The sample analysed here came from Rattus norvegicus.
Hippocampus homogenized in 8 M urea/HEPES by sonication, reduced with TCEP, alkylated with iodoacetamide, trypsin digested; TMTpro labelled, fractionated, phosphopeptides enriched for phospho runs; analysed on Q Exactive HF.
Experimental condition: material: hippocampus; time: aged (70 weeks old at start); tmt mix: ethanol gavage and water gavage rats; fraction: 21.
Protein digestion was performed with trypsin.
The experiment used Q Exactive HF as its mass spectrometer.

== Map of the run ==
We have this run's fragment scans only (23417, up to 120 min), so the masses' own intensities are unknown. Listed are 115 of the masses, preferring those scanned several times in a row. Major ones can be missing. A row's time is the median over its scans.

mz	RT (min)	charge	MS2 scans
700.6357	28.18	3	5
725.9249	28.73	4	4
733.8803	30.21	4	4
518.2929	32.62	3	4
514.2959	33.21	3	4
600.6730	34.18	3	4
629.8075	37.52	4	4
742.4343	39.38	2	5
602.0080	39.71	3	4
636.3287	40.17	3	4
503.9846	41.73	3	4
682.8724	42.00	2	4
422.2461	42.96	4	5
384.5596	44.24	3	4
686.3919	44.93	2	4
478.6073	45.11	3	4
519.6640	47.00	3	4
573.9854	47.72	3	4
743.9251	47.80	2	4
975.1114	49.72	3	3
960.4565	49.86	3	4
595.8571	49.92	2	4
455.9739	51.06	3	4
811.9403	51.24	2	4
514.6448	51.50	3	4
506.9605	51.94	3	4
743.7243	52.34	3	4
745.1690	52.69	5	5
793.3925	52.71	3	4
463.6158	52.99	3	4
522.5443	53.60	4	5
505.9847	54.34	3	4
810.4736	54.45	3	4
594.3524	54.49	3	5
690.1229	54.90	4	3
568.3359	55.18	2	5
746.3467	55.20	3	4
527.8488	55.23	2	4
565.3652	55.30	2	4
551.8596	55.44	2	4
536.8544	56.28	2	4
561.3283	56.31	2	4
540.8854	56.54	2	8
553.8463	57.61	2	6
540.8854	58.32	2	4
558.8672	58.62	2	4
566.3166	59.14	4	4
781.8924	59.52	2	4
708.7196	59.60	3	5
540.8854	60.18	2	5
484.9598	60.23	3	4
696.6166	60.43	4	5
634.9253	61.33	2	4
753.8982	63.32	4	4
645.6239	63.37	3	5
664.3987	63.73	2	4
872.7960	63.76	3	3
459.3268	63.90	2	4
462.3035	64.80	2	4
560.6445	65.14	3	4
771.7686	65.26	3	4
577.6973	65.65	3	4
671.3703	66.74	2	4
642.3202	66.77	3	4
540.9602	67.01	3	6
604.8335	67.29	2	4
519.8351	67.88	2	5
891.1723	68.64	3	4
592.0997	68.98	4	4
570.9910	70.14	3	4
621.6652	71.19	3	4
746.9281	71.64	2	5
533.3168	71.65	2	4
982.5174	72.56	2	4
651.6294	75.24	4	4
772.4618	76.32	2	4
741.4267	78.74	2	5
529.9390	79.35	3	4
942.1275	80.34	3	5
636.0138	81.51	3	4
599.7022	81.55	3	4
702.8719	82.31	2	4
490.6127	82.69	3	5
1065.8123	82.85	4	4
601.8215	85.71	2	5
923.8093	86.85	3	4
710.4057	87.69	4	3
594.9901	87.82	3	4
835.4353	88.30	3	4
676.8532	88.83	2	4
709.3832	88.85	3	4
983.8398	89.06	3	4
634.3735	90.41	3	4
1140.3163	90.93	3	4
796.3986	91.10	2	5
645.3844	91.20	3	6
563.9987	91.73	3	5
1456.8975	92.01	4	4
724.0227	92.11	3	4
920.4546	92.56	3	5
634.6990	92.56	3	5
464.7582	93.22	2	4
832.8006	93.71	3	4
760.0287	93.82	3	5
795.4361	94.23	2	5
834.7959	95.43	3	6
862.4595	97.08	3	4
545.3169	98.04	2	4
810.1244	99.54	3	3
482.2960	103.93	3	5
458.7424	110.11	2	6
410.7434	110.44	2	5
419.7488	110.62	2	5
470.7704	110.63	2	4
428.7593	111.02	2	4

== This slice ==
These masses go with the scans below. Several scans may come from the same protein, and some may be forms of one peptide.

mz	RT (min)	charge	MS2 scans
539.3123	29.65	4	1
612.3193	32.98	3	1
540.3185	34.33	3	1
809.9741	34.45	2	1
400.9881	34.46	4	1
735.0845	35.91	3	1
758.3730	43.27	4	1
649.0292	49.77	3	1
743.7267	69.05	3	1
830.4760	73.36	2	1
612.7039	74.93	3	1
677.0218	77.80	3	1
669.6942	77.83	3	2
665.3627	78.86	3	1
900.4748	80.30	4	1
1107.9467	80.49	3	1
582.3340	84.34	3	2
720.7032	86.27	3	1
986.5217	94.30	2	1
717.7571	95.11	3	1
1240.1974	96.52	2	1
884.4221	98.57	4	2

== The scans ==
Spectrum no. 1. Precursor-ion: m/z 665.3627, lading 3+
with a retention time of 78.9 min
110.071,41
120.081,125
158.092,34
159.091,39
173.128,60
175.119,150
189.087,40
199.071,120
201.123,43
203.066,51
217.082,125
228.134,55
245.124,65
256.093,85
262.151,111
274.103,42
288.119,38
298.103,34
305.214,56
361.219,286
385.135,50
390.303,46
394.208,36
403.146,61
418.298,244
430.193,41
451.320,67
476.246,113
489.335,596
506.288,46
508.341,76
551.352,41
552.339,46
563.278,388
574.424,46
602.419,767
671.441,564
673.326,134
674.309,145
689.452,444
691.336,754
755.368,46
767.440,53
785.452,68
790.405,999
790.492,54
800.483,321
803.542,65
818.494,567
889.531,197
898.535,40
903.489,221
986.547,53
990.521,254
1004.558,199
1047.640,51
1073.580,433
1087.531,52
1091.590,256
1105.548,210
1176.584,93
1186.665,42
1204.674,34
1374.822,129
Peptide: (+304.21)-LALSEAN(+0.98)SLVQSDVSR 0.99
From: Uncharacterized protein RGD1309188_predicted (Timm29, A6JNT6)
Fragment annotation:
ion	m/z
y7+	790.405
b3+	602.419
y6+	691.336
b2+	489.335
b5+	818.494
b4-H2O+	671.441
b4+	689.452
b8-H2O+	1073.580
y5+	563.278
b5-H2O+	800.483
y3+	361.219
b8+	1091.590
y9+	990.521
b1+	418.298
y8+	903.489
y10+	1105.548
b7+	1004.558
b6+	889.531
y1+	175.119
y6-NH3+	674.309
y6-H2O+	673.326
SE internal	217.082
SE-H2O internal	199.071
y4+	476.246
y2+	262.151
y11+	1176.584
AN(+0.98)S-H2O internal	256.093
y2-NH3+	245.124
SEAN(+0.98) internal	403.146
LS-CO internal	173.128
cleaved tag	305.214
VQ internal	228.134
b7-H2O+	986.547
y10-H2O+	1087.531
N(+0.98)S internal	203.066
a3+	574.424
a1+	390.303
LS internal	201.123
AN(+0.98)S internal	274.103
b9-H2O+	1186.665
VQSD internal	430.193
SE-CO internal	189.087
SEA internal	288.119
b9+	1204.674
y1-NH3+	158.092

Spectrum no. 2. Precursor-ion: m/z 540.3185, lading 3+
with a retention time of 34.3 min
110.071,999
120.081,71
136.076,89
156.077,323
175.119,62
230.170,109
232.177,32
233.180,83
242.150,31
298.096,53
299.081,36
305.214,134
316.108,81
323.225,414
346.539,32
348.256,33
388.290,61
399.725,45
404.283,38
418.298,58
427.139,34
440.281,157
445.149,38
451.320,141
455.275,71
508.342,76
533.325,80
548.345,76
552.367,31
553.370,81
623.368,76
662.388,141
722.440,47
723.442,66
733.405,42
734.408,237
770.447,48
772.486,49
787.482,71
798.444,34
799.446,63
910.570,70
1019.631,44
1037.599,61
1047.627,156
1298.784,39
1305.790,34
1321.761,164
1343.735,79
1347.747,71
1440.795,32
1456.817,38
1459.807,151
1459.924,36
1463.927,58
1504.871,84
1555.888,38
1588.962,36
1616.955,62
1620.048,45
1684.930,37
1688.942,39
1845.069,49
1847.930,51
Peptide: (+304.21)-VEQHVVDGK(+304.21) 0.99
From: RNA-splicing ligase RtcB homolog (Rtcb, Q6AYT3)
Fragment annotation:
ion	m/z
immonium H	110.071
y1+	451.320
cleaved tag	305.214
b2+	533.325
y2+	508.342
y3+	623.368
a4+	770.447
y4+	722.440
b4++	399.725
b1+	404.283
b4+	798.444

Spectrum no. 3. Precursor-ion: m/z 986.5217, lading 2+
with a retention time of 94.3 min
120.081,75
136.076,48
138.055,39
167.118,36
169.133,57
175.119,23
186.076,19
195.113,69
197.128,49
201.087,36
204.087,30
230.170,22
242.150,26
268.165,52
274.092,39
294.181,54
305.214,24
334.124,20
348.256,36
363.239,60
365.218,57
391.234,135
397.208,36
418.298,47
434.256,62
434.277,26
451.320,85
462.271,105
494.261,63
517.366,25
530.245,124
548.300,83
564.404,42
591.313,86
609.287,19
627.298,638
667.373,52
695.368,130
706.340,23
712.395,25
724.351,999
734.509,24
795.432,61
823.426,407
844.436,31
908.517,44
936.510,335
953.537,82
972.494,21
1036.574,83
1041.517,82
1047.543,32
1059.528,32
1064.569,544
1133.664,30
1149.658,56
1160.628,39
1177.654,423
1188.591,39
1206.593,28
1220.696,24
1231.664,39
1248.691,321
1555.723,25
Peptide: (+304.21)-ENFQLQLAPPPVAED 0.99
From: VPS8 subunit of CORVET complex (Vps8, A0A8I5XWN5)
Fragment annotation:
ion	m/z
y7+	724.351
y6+	627.298
b6+	1064.569
b7+	1177.654
b4+	823.426
b5+	936.510
b8+	1248.691
PPPV internal	391.234
b3+	695.368
y5+	530.245
PPPVA internal	462.271
PPPVAE internal	591.313
b2+	548.300
a6+	1036.574
immonium F	120.081
PP internal	195.113
PPVAE internal	494.261
b1+	434.256
a4+	795.432
PV-CO internal	169.133
PPVA internal	365.218
a7+	1149.658
PPV internal	294.181
PVA internal	268.165
a3+	667.373
PV internal	197.128
a5+	908.517
b8-NH3+	1231.664
b7-NH3+	1160.628
PP-CO internal	167.118
PVAE internal	397.208
AE internal	201.087
b6-NH3+	1047.543
QL internal	242.150
cleaved tag	305.214
a8+	1220.696
y7-H2O+	706.340
y3+	334.124
y6-H2O+	609.287

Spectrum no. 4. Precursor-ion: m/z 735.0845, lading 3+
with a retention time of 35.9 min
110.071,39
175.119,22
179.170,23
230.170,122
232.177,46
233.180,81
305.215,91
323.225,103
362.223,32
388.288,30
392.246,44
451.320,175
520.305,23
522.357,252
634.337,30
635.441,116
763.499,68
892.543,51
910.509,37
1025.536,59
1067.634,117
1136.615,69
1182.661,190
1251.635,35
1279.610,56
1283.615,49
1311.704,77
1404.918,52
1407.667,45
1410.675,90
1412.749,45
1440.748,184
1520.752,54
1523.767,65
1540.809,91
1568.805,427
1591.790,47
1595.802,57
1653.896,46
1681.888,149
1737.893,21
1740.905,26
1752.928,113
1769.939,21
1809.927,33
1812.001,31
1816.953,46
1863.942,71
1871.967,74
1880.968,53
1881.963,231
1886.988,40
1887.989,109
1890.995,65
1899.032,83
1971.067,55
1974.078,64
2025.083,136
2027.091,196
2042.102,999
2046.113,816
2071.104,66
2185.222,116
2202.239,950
Peptide: (+304.21)-SQK(+304.21)DDEEQIAK(+304.21) 0.99
From: ESF1 homolog (Esf1, Q76MT4)
Fragment annotation:
ion	m/z
b8+	1568.805
y2+	522.357
b5+	1182.661
b7+	1440.748
y1+	451.320
b9+	1681.888
b4+	1067.634
y3+	635.441
b10+	1752.928
a8+	1540.809
cleaved tag	305.215
b6+	1311.704
y7+	1136.615
y4+	763.499
y5+	892.543
a9+	1653.896
a7+	1412.749
b1+	392.246
y8+	1251.635
y10+	1812.001
b2+	520.305

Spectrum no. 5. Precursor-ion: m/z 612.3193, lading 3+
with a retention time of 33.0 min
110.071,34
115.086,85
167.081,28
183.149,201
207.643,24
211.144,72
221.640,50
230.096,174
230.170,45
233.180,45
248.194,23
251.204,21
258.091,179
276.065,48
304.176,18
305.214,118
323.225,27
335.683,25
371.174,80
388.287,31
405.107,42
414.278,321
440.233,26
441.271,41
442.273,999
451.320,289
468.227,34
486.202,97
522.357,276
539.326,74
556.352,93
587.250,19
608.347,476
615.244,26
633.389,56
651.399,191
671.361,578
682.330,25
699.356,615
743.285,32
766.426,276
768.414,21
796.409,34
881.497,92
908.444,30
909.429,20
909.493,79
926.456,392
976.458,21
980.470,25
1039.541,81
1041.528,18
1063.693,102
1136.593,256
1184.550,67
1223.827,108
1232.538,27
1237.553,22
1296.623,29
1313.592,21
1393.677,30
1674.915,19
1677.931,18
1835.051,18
Peptide: (+304.21)-HPC(+57.02)PLC(+57.02)DEAK(+304.21) 0.99
From: Glutaredoxin-like protein (C18h5orf63, A0ABK0L350)
Fragment annotation:
ion	m/z
b1+	442.273
b3+	699.356
a3+	671.361
y5+	926.456
a1+	414.278
y1+	451.320
y2+	522.357
y4+	766.426
y7+	1136.593
PL-CO internal	183.149
y3+	651.399
PC(+57.02) internal	258.091
PC(+57.02)-CO internal	230.096
cleaved tag	305.214
PLC(+57.02)D internal	486.202
a5+	881.497
y6+	1039.541
C(+57.02)PL internal	371.174
b5+	909.493
b2+	539.326
PL internal	211.144
b7+	1184.550
y3-H2O+	633.389
b1++	221.640
C(+57.02)D internal	276.065
C(+57.02)DE internal	405.107
b4+	796.409
PC(+57.02)PL internal	468.227
immonium H	110.071
PC(+57.02)PLC(+57.02)D internal	743.285
y9+	1393.677
y5-H2O+	908.444
y8+	1296.623
PLC(+57.02)DE internal	615.244
a4+	768.414
b8+	1313.592
y5-NH3+	909.429

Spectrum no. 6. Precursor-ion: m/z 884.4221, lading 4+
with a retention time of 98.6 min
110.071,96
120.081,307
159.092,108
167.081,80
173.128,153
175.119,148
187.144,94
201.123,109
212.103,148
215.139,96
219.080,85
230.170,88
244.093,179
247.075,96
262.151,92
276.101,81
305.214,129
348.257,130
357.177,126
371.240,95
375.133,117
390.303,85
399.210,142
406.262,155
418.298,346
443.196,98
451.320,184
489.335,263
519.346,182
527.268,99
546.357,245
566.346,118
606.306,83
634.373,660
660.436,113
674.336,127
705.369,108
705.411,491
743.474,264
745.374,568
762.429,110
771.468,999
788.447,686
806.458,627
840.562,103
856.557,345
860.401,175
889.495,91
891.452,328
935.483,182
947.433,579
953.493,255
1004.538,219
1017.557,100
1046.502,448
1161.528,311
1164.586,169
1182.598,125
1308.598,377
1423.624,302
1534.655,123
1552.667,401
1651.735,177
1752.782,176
Peptide: (+304.21)-TLDATM(+15.99)QTLQDMLTVEDFDVSDAFQHSR 0.99
From: SLIT-ROBO Rho GTPase activating protein 3 (Srgap3, A0A8I6GHT9)
Fragment annotation:
ion	m/z
b5-H2O+	788.447
b3+	634.373
b5+	806.458
y8+	947.433
y6+	745.374
b4+	705.411
y9+	1046.502
y13+	1552.667
y11+	1308.598
y10+	1161.528
immonium F	120.081
y12+	1423.624
b6+	953.493
b6-H2O+	935.483
b2+	519.346
QD internal	244.093
y14+	1651.735
y15+	1752.782
y7+	860.401
b8-H2O+	1164.586
b1+	406.262
TV-CO internal	173.128
y1+	175.119
y3+	399.210
cleaved tag	305.214
y5+	674.336
LQD internal	357.177
b8+	1182.598
y13-H2O+	1534.655
QDM internal	375.133
TV internal	201.123
b7-CH4SO+	1017.557
y4+	527.268
immonium H	110.071
DM internal	247.075
TL internal	215.139
TL-CO internal	187.144
y2+	262.151
b6-CH4SO+	889.495
DM-CO internal	219.080
M(+15.99)Q internal	276.101

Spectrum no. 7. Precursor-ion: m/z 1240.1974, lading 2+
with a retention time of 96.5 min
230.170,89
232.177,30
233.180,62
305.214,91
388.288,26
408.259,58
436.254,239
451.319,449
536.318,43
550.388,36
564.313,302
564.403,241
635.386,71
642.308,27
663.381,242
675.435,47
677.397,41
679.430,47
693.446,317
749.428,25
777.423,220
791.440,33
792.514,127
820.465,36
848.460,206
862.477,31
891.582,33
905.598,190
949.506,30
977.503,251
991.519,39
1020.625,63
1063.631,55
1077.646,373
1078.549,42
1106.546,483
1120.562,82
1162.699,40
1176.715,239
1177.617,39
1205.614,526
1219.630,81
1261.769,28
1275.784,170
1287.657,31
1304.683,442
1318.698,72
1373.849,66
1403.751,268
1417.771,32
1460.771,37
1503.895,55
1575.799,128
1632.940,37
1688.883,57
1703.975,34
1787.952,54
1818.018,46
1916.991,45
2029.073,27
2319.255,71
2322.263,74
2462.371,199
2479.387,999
Peptide: not identified

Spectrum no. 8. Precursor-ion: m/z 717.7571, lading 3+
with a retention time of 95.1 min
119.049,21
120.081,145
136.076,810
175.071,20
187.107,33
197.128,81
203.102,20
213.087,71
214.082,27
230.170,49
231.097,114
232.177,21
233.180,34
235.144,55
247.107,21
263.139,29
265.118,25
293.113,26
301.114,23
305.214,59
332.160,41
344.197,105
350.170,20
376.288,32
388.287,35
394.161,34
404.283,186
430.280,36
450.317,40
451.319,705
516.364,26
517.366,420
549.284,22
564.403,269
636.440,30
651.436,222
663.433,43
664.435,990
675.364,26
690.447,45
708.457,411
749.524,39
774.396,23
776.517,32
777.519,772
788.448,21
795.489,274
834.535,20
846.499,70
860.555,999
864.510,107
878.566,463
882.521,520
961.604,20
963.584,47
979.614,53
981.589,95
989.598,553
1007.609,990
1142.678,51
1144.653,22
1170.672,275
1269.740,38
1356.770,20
Peptide: (+304.21)-VIFITEYVSSGSLK(+304.21) 0.99
From: Nuclear receptor binding protein 2 (Nrbp2, D3ZA69)
Fragment annotation:
ion	m/z
b5-H2O+	860.555
b6+	1007.609
b3+	664.435
immonium Y	136.076
b4+	777.519
y1+	451.319
b6-H2O+	989.598
y6+	882.521
b5+	878.566
b2+	517.366
y4+	708.457
b7+	1170.672
y5+	795.489
y2+	564.403
y3+	651.436
b1+	404.283
immonium F	120.081
TE internal	231.097
y6-H2O+	864.510
y7+	981.589
TE-H2O internal	213.087
cleaved tag	305.214
YV-CO internal	235.144
a6+	979.614
a7+	1142.678
y7-H2O+	963.584
y4-H2O+	690.447
YVS-H2O internal	332.160
a4+	749.524
b8+	1269.740
TEY internal	394.161
VS internal	187.107
a1+	376.288
a3+	636.440
YV internal	263.139
EY internal	293.113
EY-CO internal	265.118
y8+	1144.653
b9+	1356.770
TE-CO internal	203.102
YVS internal	350.170
SS internal	175.071

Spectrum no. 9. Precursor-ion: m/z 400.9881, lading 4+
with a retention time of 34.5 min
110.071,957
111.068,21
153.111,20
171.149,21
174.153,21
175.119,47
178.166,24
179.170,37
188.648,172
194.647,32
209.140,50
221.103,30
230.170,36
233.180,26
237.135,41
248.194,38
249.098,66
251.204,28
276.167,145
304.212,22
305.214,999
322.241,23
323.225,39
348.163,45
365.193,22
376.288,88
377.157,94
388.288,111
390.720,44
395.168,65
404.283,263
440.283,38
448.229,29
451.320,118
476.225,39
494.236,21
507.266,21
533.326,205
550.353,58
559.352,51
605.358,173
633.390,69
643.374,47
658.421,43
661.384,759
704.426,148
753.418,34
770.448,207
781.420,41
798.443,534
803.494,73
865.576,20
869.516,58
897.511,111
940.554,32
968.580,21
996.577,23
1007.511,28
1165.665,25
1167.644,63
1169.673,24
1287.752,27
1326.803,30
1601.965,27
Compared with scan 2, the neutral mass is about 18.01 Da lighter. The peaks in common include that scan's b1+, b2+, b4+ and y1+. Moved by the same mass: scan 2's y3+ to 605.358, y4+ to 704.426.
Peptide: (+304.21)-VEQHVVD(-18.01)GK(+304.21) 0.90
From: RNA-splicing ligase RtcB homolog (Rtcb, Q6AYT3)
Fragment annotation:
ion	m/z
cleaved tag	305.214
immonium H	110.071
b3+	661.384
b4+	798.443
b1+	404.283
a4+	770.448
b2+	533.326
y3+	605.358
y4+	704.426
y1+	451.320
b5+	897.511
EQH-H2O internal	377.157
a1+	376.288
y5+	803.494
a3+	633.390
EQH internal	395.168
a5+	869.516
HV-CO internal	209.140
b3-H2O+	643.374
b4-H2O++	390.720
HV internal	237.135
b4-NH3+	781.420
y6+	940.554
b6+	996.577
QHV internal	365.193
EQHV internal	494.236
a6+	968.580

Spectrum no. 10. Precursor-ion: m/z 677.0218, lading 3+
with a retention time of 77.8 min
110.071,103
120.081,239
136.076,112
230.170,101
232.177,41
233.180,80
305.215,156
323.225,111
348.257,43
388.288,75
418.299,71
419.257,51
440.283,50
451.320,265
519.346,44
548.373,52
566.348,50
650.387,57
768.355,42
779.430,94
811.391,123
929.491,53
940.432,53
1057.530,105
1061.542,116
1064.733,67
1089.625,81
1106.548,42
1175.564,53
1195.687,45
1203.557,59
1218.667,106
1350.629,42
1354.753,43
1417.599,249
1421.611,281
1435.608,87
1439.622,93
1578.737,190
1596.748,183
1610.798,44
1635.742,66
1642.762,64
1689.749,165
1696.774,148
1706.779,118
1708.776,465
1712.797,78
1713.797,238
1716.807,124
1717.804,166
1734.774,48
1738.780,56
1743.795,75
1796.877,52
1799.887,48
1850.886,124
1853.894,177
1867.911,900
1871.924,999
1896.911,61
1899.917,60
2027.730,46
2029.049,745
Peptide: none found

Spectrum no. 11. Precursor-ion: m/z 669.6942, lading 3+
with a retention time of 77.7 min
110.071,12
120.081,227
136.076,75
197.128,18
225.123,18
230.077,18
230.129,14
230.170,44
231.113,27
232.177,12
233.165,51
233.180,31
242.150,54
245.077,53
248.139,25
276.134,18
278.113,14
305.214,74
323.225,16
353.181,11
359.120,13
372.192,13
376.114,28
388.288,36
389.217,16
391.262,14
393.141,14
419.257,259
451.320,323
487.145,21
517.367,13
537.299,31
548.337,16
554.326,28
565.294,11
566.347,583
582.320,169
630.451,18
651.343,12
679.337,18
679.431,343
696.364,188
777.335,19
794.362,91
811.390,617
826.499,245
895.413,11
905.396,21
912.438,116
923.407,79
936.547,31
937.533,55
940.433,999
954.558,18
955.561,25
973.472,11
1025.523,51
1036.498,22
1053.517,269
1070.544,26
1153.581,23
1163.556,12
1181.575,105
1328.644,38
Peptide: (+304.21)-NYNDELQFLDK(+304.21) 0.99
From: RNA-splicing ligase RtcB homolog (Rtcb, Q6AYT3)
Fragment annotation:
ion	m/z
b5+	940.433
b4+	811.390
y2+	566.347
y3+	679.431
y1+	451.320
b6+	1053.517
b1+	419.257
y4+	826.499
immonium F	120.081
b3+	696.364
b2+	582.320
a5+	912.438
b7+	1181.575
b4-NH3+	794.362
b5-NH3+	923.407
immonium Y	136.076
cleaved tag	305.214
y5-NH3+	937.533
LQ internal	242.150
DE internal	245.077
a6+	1025.523
b8+	1328.644
y5-H2O+	936.547
a2+	554.326
QF-CO internal	248.139
a7+	1153.581
b6-NH3+	1036.498
ND internal	230.077
QF internal	276.134
b3-NH3+	679.337
y5+	954.558
LQF internal	389.217
y2-H2O+	548.337
YND internal	393.141
YN internal	278.113
a1+	391.262
NDE internal	359.120
b7-H2O+	1163.556
b2-NH3+	565.294

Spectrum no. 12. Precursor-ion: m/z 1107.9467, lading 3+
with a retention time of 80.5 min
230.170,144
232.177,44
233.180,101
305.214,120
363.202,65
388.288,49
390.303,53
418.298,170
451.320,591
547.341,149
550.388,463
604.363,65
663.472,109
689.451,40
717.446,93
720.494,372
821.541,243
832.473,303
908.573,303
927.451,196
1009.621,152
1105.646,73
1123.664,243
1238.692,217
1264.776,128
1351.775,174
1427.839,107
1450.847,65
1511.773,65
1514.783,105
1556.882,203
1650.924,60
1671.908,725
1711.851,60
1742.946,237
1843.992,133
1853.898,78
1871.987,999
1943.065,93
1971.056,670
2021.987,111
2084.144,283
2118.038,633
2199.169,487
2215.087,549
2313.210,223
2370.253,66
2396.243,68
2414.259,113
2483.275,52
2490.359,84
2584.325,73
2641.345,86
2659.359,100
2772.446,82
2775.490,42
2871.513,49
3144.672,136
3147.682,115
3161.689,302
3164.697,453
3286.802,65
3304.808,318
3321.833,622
Peptide: (+304.21)-LEGIDK(+304.21)YEDAEVLDNTSTGIVK(+304.21) 0.99
From: WD repeat-containing protein 44 (Wdr44, Q9R037)
Fragment annotation:
ion	m/z
b11+	1871.987
b9+	1671.908
b12+	1971.056
precursor+	3321.833
y1+	451.320
b14+	2199.169
y2+	550.388
y4+	720.494
y6+	908.573
b5+	832.473
b13+	2084.144
y5+	821.541
y8+	1123.664
b10+	1742.946
b15+	2313.210
y9+	1238.692
b8+	1556.882
y10+	1351.775
b1+	418.298
y7+	1009.621
b2+	547.341
a11+	1843.992
b6+	1264.776
cleaved tag	305.214
b16+	2414.259
y3+	663.472
b7+	1427.839
b19+	2659.359
a12+	1943.065
b4+	717.446
b19-H2O+	2641.345
y17+	2490.359
b20+	2772.446
b18-H2O+	2584.325
y8-H2O+	1105.646
b16-H2O+	2396.243
y11+	1450.847
b3+	604.363
y13+	1650.924
a1+	390.303
b17-H2O+	2483.275
b21+	2871.513
y20+	2775.490
a4+	689.451

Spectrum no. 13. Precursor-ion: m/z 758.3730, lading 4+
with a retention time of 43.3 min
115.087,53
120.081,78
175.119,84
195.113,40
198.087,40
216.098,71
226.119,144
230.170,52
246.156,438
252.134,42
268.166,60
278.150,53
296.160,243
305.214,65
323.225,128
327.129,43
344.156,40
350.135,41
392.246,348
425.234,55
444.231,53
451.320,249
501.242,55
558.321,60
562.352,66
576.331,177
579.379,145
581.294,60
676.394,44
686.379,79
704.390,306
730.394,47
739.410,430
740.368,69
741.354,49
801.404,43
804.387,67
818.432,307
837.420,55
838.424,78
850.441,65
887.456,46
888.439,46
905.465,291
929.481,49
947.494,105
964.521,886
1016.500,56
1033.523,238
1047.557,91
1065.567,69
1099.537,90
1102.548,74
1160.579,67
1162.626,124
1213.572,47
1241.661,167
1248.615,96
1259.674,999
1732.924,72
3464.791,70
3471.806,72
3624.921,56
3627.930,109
Peptide: (+304.21)-SPSQNSQQSFDSSSPPTPQC(+57.02)QK(+304.21) 0.99
From: Breakpoint cluster region protein (Bcr, F1LXF1)
Fragment annotation:
ion	m/z
y8+	1259.674
y5+	964.521
y3+	739.410
b1+	392.246
b5+	818.432
b4+	704.390
b6+	905.465
y1+	451.320
PPT internal	296.160
b7+	1033.523
b3+	576.331
y8-H2O+	1241.661
y2+	579.379
PQ internal	226.119
y7+	1162.626
y5-NH3+	947.494
b9+	1248.615
y6-H2O+	1047.557
b4-H2O+	686.379
immonium F	120.081
SQ internal	216.098
y6+	1065.567
y2-NH3+	562.352
y4-NH3+	850.441
cleaved tag	305.214
b3-H2O+	558.321
b7-NH3+	1016.500
PPT-H2O internal	278.150
b6-H2O+	887.456
b6-NH3+	888.439
a4+	676.394
b5-NH3+	801.404
SFD internal	350.135
SQQ internal	344.156
SQ-H2O internal	198.087
PP internal	195.113

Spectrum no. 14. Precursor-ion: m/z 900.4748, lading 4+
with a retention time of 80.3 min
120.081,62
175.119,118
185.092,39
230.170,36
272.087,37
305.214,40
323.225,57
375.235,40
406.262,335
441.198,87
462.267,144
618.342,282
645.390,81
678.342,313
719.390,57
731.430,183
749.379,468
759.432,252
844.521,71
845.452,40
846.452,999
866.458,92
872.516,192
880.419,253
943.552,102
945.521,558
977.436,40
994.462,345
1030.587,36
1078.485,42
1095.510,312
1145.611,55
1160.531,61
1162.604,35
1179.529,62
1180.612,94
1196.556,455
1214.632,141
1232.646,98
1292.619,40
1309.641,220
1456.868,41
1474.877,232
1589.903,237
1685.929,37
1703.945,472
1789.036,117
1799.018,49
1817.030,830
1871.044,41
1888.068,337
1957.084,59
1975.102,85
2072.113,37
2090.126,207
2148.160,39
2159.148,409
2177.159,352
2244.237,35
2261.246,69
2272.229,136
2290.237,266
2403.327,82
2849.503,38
Peptide: (+304.21)-TPDLDVPK(+304.21)DNIASDSLLTTNMASESTVR 0.99
From: WD repeat-containing protein 44 (Wdr44, Q9R037)
Fragment annotation:
ion	m/z
b5+	846.452
b11+	1817.030
b6+	945.521
b10+	1703.945
y7+	749.379
y11+	1196.556
b15-H2O+	2159.148
b15+	2177.159
y9+	994.462
b12+	1888.068
b1+	406.262
y6+	678.342
y10+	1095.510
b3+	618.342
b16+	2290.237
y8+	880.419
PK(+304.21)DN internal	759.432
b9+	1589.903
b8+	1474.877
y12+	1309.641
b14+	2090.126
PK(+304.21)DNI internal	872.516
b4+	731.430
y4+	462.267
b16-H2O+	2272.229
y1+	175.119
a11+	1789.036
PK(+304.21)DNIA internal	943.552
PDLD internal	441.198
b13+	1975.102
b17+	2403.327
PK(+304.21)D internal	645.390
y11-NH3+	1179.529
b13-H2O+	1957.084
b11-H2O+	1799.018
y10-NH3+	1078.485
b12-NH3+	1871.044
b8-H2O+	1456.868
y9-NH3+	977.436
y12-NH3+	1292.619
y3+	375.235
cleaved tag	305.214
b10-H2O+	1685.929
b14-H2O+	2072.113

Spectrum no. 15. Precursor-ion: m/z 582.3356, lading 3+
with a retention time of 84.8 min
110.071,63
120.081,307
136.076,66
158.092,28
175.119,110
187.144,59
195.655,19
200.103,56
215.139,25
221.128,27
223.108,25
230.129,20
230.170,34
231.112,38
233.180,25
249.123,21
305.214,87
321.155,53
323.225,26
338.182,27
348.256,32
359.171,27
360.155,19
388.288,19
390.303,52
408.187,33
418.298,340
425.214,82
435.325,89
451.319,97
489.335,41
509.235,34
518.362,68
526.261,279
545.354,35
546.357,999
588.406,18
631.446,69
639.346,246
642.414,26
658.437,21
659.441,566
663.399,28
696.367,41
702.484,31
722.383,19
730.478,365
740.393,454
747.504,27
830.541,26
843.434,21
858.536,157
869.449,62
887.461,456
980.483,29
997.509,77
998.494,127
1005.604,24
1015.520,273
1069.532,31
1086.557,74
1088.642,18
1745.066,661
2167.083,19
Peptide: (+304.21)-LQLAQFTITSYR 0.99
From: Gamma-aminobutyric acid receptor subunit delta (Gabrd, P18506)
Fragment annotation:
ion	m/z
b2+	546.357
b3+	659.441
y7+	887.461
y6+	740.393
b4+	730.478
b1+	418.298
immonium F	120.081
y4+	526.261
y8+	1015.520
y5+	639.346
b5+	858.536
y8-NH3+	998.494
y1+	175.119
cleaved tag	305.214
y3+	425.214
y8-H2O+	997.509
y9+	1086.557
a3+	631.446
a2+	518.362
immonium Y	136.076
y7-H2O+	869.449
TI-CO internal	187.144
AQ internal	200.103
y2-NH3+	321.155
a1+	390.303
FT-H2O internal	231.112
y4-NH3+	509.235
y3-NH3+	408.187
a4+	702.484
y9-NH3+	1069.532
y1-NH3+	158.092
y2+	338.182
FT-CO internal	221.128
b3-NH3+	642.414
a5+	830.541
TI internal	215.139
b6+	1005.604
FT internal	249.123
y6-H2O+	722.383
b7-H2O+	1088.642

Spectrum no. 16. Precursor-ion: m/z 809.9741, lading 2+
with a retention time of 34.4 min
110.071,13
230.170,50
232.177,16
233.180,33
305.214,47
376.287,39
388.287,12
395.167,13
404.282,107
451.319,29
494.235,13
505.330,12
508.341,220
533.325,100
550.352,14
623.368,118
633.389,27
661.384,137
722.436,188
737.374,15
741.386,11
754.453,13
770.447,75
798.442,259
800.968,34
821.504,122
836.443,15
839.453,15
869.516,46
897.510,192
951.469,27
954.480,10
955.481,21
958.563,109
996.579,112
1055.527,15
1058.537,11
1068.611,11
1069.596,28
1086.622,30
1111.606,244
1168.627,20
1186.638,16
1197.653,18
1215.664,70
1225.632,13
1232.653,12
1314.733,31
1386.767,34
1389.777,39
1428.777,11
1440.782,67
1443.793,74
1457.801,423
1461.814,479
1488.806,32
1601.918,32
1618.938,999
The same neutral mass as scan 2, in a different charge state and at about the same time. The peaks in common include that scan's b1+, b2+, b4+, y1+, y2+, y3+ and y4+.
Peptide: (+304.21)-VEQHVVDGK(+304.21) 0.99
From: RNA-splicing ligase RtcB homolog (Rtcb, Q6AYT3)
Fragment annotation:
ion	m/z
precursor+	1618.938
b4+	798.442
b7+	1111.606
y2+	508.341
b5+	897.510
y4+	722.436
b3+	661.384
y5+	821.504
y3+	623.368
b6+	996.579
y6+	958.563
b1+	404.282
b2+	533.325
a4+	770.447
y8+	1215.664
cleaved tag	305.214
a5+	869.516
a1+	376.287
precursor-H2O++	800.968
y7+	1086.622
y1+	451.319
y7-NH3+	1069.596
a3+	633.389
b8+	1168.627
y8-H2O+	1197.653
immonium H	110.071
EQHV internal	494.235
EQH internal	395.167
a2+	505.330
y7-H2O+	1068.611

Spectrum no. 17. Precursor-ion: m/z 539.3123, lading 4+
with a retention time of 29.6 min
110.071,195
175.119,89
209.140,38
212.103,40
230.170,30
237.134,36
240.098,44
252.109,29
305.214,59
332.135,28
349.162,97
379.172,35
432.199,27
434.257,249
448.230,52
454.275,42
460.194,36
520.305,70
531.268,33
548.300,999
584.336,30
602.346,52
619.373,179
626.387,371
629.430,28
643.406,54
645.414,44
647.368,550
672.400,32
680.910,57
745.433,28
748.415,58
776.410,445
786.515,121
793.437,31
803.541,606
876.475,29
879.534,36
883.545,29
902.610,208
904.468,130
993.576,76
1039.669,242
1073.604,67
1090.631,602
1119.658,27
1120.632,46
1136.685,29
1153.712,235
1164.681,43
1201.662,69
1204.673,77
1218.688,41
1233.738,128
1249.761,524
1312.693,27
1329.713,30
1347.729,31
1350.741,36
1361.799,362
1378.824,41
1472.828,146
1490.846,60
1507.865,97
Peptide: (+304.21)-ENVEQPNHVPVK(+304.21)R 0.99
From: Phosphoinositide phospholipase C (Plcl2, F1M324)
Fragment annotation:
ion	m/z
b2+	548.300
y4+	803.541
b3+	647.368
b4+	776.410
y9-NH3+	1361.799
b1+	434.257
y6+	1039.669
y7+	1153.712
y5+	902.610
immonium H	110.071
a3+	619.373
b5+	904.468
y8-NH3+	1233.738
y4-NH3+	786.515
PNH internal	349.162
y10+	1507.865
y1+	175.119
a2+	520.305
y10-NH3+	1490.846
cleaved tag	305.214
a4+	748.415
PNHV internal	448.230
y9+	1378.824
PN internal	212.103
HV-CO internal	209.140
HV internal	237.134
b2-NH3+	531.268
y7-NH3+	1136.685
NH internal	252.109
a5+	876.475
PVK(+304.21) internal	629.430
y10-H2O++	745.433

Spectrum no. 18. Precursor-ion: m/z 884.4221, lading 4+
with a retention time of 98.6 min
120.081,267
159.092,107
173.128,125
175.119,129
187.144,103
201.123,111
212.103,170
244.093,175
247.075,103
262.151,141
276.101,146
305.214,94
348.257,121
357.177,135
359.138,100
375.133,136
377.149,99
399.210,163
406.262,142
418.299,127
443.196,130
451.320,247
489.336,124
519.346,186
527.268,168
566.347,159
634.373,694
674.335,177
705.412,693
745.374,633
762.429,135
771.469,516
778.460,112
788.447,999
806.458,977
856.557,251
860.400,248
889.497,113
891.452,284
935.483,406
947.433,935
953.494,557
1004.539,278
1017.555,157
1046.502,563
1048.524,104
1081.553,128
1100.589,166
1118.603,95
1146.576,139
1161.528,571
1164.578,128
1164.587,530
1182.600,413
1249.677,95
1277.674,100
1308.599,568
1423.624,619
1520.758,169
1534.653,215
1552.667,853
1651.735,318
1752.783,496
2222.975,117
Same precursor as scan 6 and at about the same time. Shared peaks include that scan's y8+, y9+, y10+, y11+, y12+, y13+, y14+ and y15+.
Peptide: (+304.21)-TLDATM(+15.99)QTLQDMLTVEDFDVSDAFQHSR 0.99
From: SLIT-ROBO Rho GTPase activating protein 3 (Srgap3, A0A8I6GHT9)
Fragment annotation:
ion	m/z
b5-H2O+	788.447
b5+	806.458
y8+	947.433
y13+	1552.667
b3+	634.373
b4+	705.412
y6+	745.374
y12+	1423.624
y10+	1161.528
y11+	1308.599
y9+	1046.502
b6+	953.494
b8-H2O+	1164.587
y15+	1752.783
b8+	1182.600
b6-H2O+	935.483
y14+	1651.735
immonium F	120.081
y7+	860.400
y13-H2O+	1534.653
b2+	519.346
y5+	674.335
QD internal	244.093
b11-H2O+	1520.758
y4+	527.268
y3+	399.210
b7-CH4SO+	1017.555
M(+15.99)Q internal	276.101
b1+	406.262
y2+	262.151
QDM internal	375.133
LQD internal	357.177
y1+	175.119
b7+	1081.553
TV-CO internal	173.128
y19-NH3+	2222.975
b6-CH4SO+	889.497
a5+	778.460
TV internal	201.123
DM internal	247.075
TM(+15.99)Q-H2O internal	359.138
b9-H2O+	1277.674
TM(+15.99)Q internal	377.149
b8-CH4SO+	1118.603
cleaved tag	305.214

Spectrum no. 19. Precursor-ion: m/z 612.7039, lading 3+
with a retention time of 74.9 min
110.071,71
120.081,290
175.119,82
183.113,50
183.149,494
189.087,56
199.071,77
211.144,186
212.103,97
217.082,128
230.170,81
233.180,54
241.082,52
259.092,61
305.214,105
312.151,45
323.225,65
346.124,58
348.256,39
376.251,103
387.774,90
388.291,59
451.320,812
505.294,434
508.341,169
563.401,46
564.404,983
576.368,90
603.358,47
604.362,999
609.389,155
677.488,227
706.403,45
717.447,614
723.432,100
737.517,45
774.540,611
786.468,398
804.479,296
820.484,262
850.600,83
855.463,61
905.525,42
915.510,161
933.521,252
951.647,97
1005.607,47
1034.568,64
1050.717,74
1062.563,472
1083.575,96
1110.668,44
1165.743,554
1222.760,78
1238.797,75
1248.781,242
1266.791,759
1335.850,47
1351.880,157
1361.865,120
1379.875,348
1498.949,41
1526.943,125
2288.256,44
Peptide: (+304.21)-AEVLSEEPILK(+304.21) 0.99
From: eIF5-mimic protein 2 (Bzw1, Q6P7P5)
Fragment annotation:
ion	m/z
b3+	604.362
y2+	564.404
y1+	451.320
b4+	717.447
y4+	774.540
PI-CO internal	183.149
b7+	1062.563
b2+	505.294
b5-H2O+	786.468
b5+	804.479
b6+	933.521
y3+	677.488
PI internal	211.144
b6-H2O+	915.510
SE internal	217.082
cleaved tag	305.214
b1+	376.251
y4++	387.774
a3+	576.368
SE-H2O internal	199.071
a7+	1034.568
EE internal	259.092
SEE internal	346.124
SE-CO internal	189.087
EE-H2O internal	241.082
a6+	905.525
a1+	348.256

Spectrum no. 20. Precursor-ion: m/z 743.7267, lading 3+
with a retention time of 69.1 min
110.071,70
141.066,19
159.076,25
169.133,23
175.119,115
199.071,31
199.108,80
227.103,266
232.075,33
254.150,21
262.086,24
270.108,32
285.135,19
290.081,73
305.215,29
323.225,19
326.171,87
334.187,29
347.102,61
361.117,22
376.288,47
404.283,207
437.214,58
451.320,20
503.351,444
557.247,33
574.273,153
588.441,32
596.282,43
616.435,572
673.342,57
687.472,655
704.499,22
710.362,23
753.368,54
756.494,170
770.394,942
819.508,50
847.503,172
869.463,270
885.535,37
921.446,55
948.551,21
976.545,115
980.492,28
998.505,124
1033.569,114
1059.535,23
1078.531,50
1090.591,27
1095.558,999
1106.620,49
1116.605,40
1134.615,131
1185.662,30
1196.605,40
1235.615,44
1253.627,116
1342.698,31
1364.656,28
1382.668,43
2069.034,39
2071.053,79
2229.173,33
Peptide: (+304.21)-VVIAC(+57.02)EGTPEVPVHFDR 0.99
From: Ribonuclease 4 (Rnase4, O55004)
Fragment annotation:
ion	m/z
y9+	1095.558
y6+	770.394
b4+	687.472
b3+	616.435
b2+	503.351
y7+	869.463
PE internal	227.103
b1+	404.283
b5+	847.503
y4+	574.273
b8+	1134.615
y8+	998.505
y11+	1253.627
b6+	976.545
y1+	175.119
b7+	1033.569
PEV internal	326.171
TP internal	199.108
C(+57.02)E internal	290.081
immonium H	110.071
C(+57.02)EG internal	347.102
y3+	437.214
y5+	673.342
y6-NH3+	753.368
a5+	819.508
y9-NH3+	1078.531
a8+	1106.620
a1+	376.288
y11-H2O+	1235.615
PVHFD internal	596.282
y12+	1382.668
y10+	1196.605
b8-H2O+	1116.605
AC(+57.02) internal	232.075
y4-NH3+	557.247
precursor+	2229.173
a3+	588.441
b10-H2O+	1342.698
PVH internal	334.187
cleaved tag	305.215
y8-H2O+	980.492
y12-H2O+	1364.656
GT internal	159.076
C(+57.02)E-CO internal	262.086
AC(+57.02)E internal	361.117
a6+	948.551
GT-H2O internal	141.066
HF internal	285.135

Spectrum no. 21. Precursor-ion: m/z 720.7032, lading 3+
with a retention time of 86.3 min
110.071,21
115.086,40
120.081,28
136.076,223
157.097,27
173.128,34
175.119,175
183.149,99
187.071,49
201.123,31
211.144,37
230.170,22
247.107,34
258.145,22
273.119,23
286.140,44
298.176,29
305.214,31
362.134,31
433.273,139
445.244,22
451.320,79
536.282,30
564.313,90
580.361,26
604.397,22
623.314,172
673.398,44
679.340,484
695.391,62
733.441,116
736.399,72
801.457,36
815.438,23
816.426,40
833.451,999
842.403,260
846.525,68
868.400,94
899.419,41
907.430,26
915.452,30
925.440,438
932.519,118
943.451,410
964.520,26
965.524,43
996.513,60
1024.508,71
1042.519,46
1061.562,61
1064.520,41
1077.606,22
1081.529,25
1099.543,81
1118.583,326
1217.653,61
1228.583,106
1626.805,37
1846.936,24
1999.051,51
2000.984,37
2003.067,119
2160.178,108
Peptide: (+304.21)-QMDYTVGEVPISFVDR 0.99
From: Dolichol-phosphate mannosyltransferase subunit 1 (Dpm1, A6JXN5)
Fragment annotation:
ion	m/z
y7+	833.451
b3+	679.340
b5-H2O+	925.440
b5+	943.451
y10+	1118.583
b4+	842.403
immonium Y	136.076
y1+	175.119
y5+	623.314
b1+	433.273
y8+	932.519
b8+	1228.583
PI-CO internal	183.149
b2+	564.313
b7+	1099.543
y6+	736.399
b6-H2O+	1024.508
y11+	1217.653
y9+	1061.562
GE internal	187.071
b6+	1042.519
VGE internal	286.140
y7-NH3+	816.426
PI internal	211.144
TV-CO internal	173.128
TV internal	201.123
cleaved tag	305.214
a5+	915.452
y4+	536.282
PIS internal	298.176
immonium F	120.081
VG internal	157.097
b7-H2O+	1081.529
y2-NH3+	273.119
y7-H2O+	815.438
TVG internal	258.145
PISF internal	445.244

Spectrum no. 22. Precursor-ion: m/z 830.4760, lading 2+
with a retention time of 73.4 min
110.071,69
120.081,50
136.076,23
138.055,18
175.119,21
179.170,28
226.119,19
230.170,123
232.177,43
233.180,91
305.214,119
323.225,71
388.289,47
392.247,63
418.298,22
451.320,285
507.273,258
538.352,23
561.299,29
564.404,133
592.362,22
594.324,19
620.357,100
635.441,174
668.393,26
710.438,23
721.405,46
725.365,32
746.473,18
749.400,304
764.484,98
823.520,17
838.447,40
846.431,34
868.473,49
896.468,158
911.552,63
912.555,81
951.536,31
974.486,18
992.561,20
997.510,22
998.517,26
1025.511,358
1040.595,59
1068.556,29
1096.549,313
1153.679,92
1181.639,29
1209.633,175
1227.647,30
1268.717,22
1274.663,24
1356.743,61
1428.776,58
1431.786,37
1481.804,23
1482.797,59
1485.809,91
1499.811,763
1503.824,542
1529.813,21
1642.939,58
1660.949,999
Peptide: (+304.21)-SDLEFEALK(+304.21) 0.99
From: WD repeat-containing protein 44 (Wdr44, Q9R037)
Fragment annotation:
ion	m/z
b6+	1025.511
b7+	1096.549
b4+	749.400
y1+	451.320
b2+	507.273
b8+	1209.633
y3+	635.441
b5+	896.468
y2+	564.404
cleaved tag	305.214
b3+	620.357
y4+	764.484
y7+	1153.679
y5+	911.552
b1+	392.247
y6+	1040.595
immonium F	120.081
a5+	868.473
a4+	721.405
a7+	1068.556
a8+	1181.639
a6+ isotope	998.517
a6+	997.510
y8+	1268.717
a3+	592.362
y4-H2O+	746.473

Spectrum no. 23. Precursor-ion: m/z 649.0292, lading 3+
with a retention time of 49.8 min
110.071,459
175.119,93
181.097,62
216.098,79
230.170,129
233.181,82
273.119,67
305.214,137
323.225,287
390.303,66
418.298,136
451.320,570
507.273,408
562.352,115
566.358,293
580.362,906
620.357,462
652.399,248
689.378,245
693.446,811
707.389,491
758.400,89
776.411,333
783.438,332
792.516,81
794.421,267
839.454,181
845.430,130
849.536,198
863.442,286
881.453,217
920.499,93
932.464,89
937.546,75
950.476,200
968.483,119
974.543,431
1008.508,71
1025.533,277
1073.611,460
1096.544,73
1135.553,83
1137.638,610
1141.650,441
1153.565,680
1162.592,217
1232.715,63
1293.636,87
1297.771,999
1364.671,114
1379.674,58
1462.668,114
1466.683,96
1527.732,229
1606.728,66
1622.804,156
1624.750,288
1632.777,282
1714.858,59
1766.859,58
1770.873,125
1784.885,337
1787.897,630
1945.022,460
Peptide: (+304.21)-SDISSSSQGVIEK(+304.21) 0.99
From: Nuclear receptor coactivator (Ncoa1, A0A8I6GLM3)
Fragment annotation:
ion	m/z
y2+	580.362
y3+	693.446
b9+	1153.565
y1+	451.320
b4+	707.389
b3+	620.357
b2+	507.273
b5-H2O+	776.411
b6-H2O+	863.442
b5+	794.421
b4-H2O+	689.378
b6+	881.453
b7-H2O+	950.476
y5+	849.536
cleaved tag	305.214
b7+	968.483
y2-H2O+	562.352
b9-H2O+	1135.553
y4+	792.516
b8+	1096.544
SQG internal	273.119

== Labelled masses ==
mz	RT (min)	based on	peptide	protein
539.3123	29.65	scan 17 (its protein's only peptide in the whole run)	(+304.21)-ENVEQPNHVPVK(+304.21)R	Plcl2 (rests on one peptide)
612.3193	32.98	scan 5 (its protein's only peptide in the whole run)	(+304.21)-HPC(+57.02)PLC(+57.02)DEAK(+304.21)	C18h5orf63 (rests on one peptide)
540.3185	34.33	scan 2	(+304.21)-VEQHVVDGK(+304.21)	Rtcb
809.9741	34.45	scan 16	(+304.21)-VEQHVVDGK(+304.21)	Rtcb
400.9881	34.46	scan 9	(+304.21)-VEQHVVD(-18.01)GK(+304.21)	Rtcb
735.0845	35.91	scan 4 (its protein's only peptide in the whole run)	(+304.21)-SQK(+304.21)DDEEQIAK(+304.21)	Esf1 (rests on one peptide)
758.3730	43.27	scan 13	(+304.21)-SPSQNSQQSFDSSSPPTPQC(+57.02)QK(+304.21)	Bcr
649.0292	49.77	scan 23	(+304.21)-SDISSSSQGVIEK(+304.21)	Ncoa1
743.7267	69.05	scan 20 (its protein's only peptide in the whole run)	(+304.21)-VVIAC(+57.02)EGTPEVPVHFDR	Rnase4 (rests on one peptide)
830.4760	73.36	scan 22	(+304.21)-SDLEFEALK(+304.21)	Wdr44
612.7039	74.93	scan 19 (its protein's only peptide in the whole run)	(+304.21)-AEVLSEEPILK(+304.21)	Bzw1 (rests on one peptide)
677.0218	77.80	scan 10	not assigned	-
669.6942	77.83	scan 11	(+304.21)-NYNDELQFLDK(+304.21)	Rtcb
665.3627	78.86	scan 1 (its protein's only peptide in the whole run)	(+304.21)-LALSEAN(+0.98)SLVQSDVSR	Timm29 (rests on one peptide)
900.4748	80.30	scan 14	(+304.21)-TPDLDVPK(+304.21)DNIASDSLLTTNMASESTVR	Wdr44
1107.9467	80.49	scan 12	(+304.21)-LEGIDK(+304.21)YEDAEVLDNTSTGIVK(+304.21)	Wdr44
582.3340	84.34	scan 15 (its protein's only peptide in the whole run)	(+304.21)-LQLAQFTITSYR	Gabrd (rests on one peptide)
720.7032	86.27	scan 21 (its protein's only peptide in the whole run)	(+304.21)-QMDYTVGEVPISFVDR	Dpm1 (rests on one peptide)
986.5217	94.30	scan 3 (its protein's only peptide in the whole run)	(+304.21)-ENFQLQLAPPPVAED	Vps8 (rests on one peptide)
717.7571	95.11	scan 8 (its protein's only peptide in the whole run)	(+304.21)-VIFITEYVSSGSLK(+304.21)	Nrbp2 (rests on one peptide)
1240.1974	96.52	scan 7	not assigned	-
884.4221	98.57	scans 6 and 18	(+304.21)-TLDATM(+15.99)QTLQDMLTVEDFDVSDAFQHSR	Srgap3

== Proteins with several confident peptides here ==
- Scans 2, 9, 11 and 16: 2 peptides of RNA-splicing ligase RtcB homolog (Rtcb, Q6AYT3). These scans cover residues 4-14 and 358-366 of its 505 residues.
- Scans 12, 14 and 22: 3 peptides of WD repeat-containing protein 44 (Wdr44, Q9R037). These scans cover residues 254-290 and 860-881 of its 908 residues.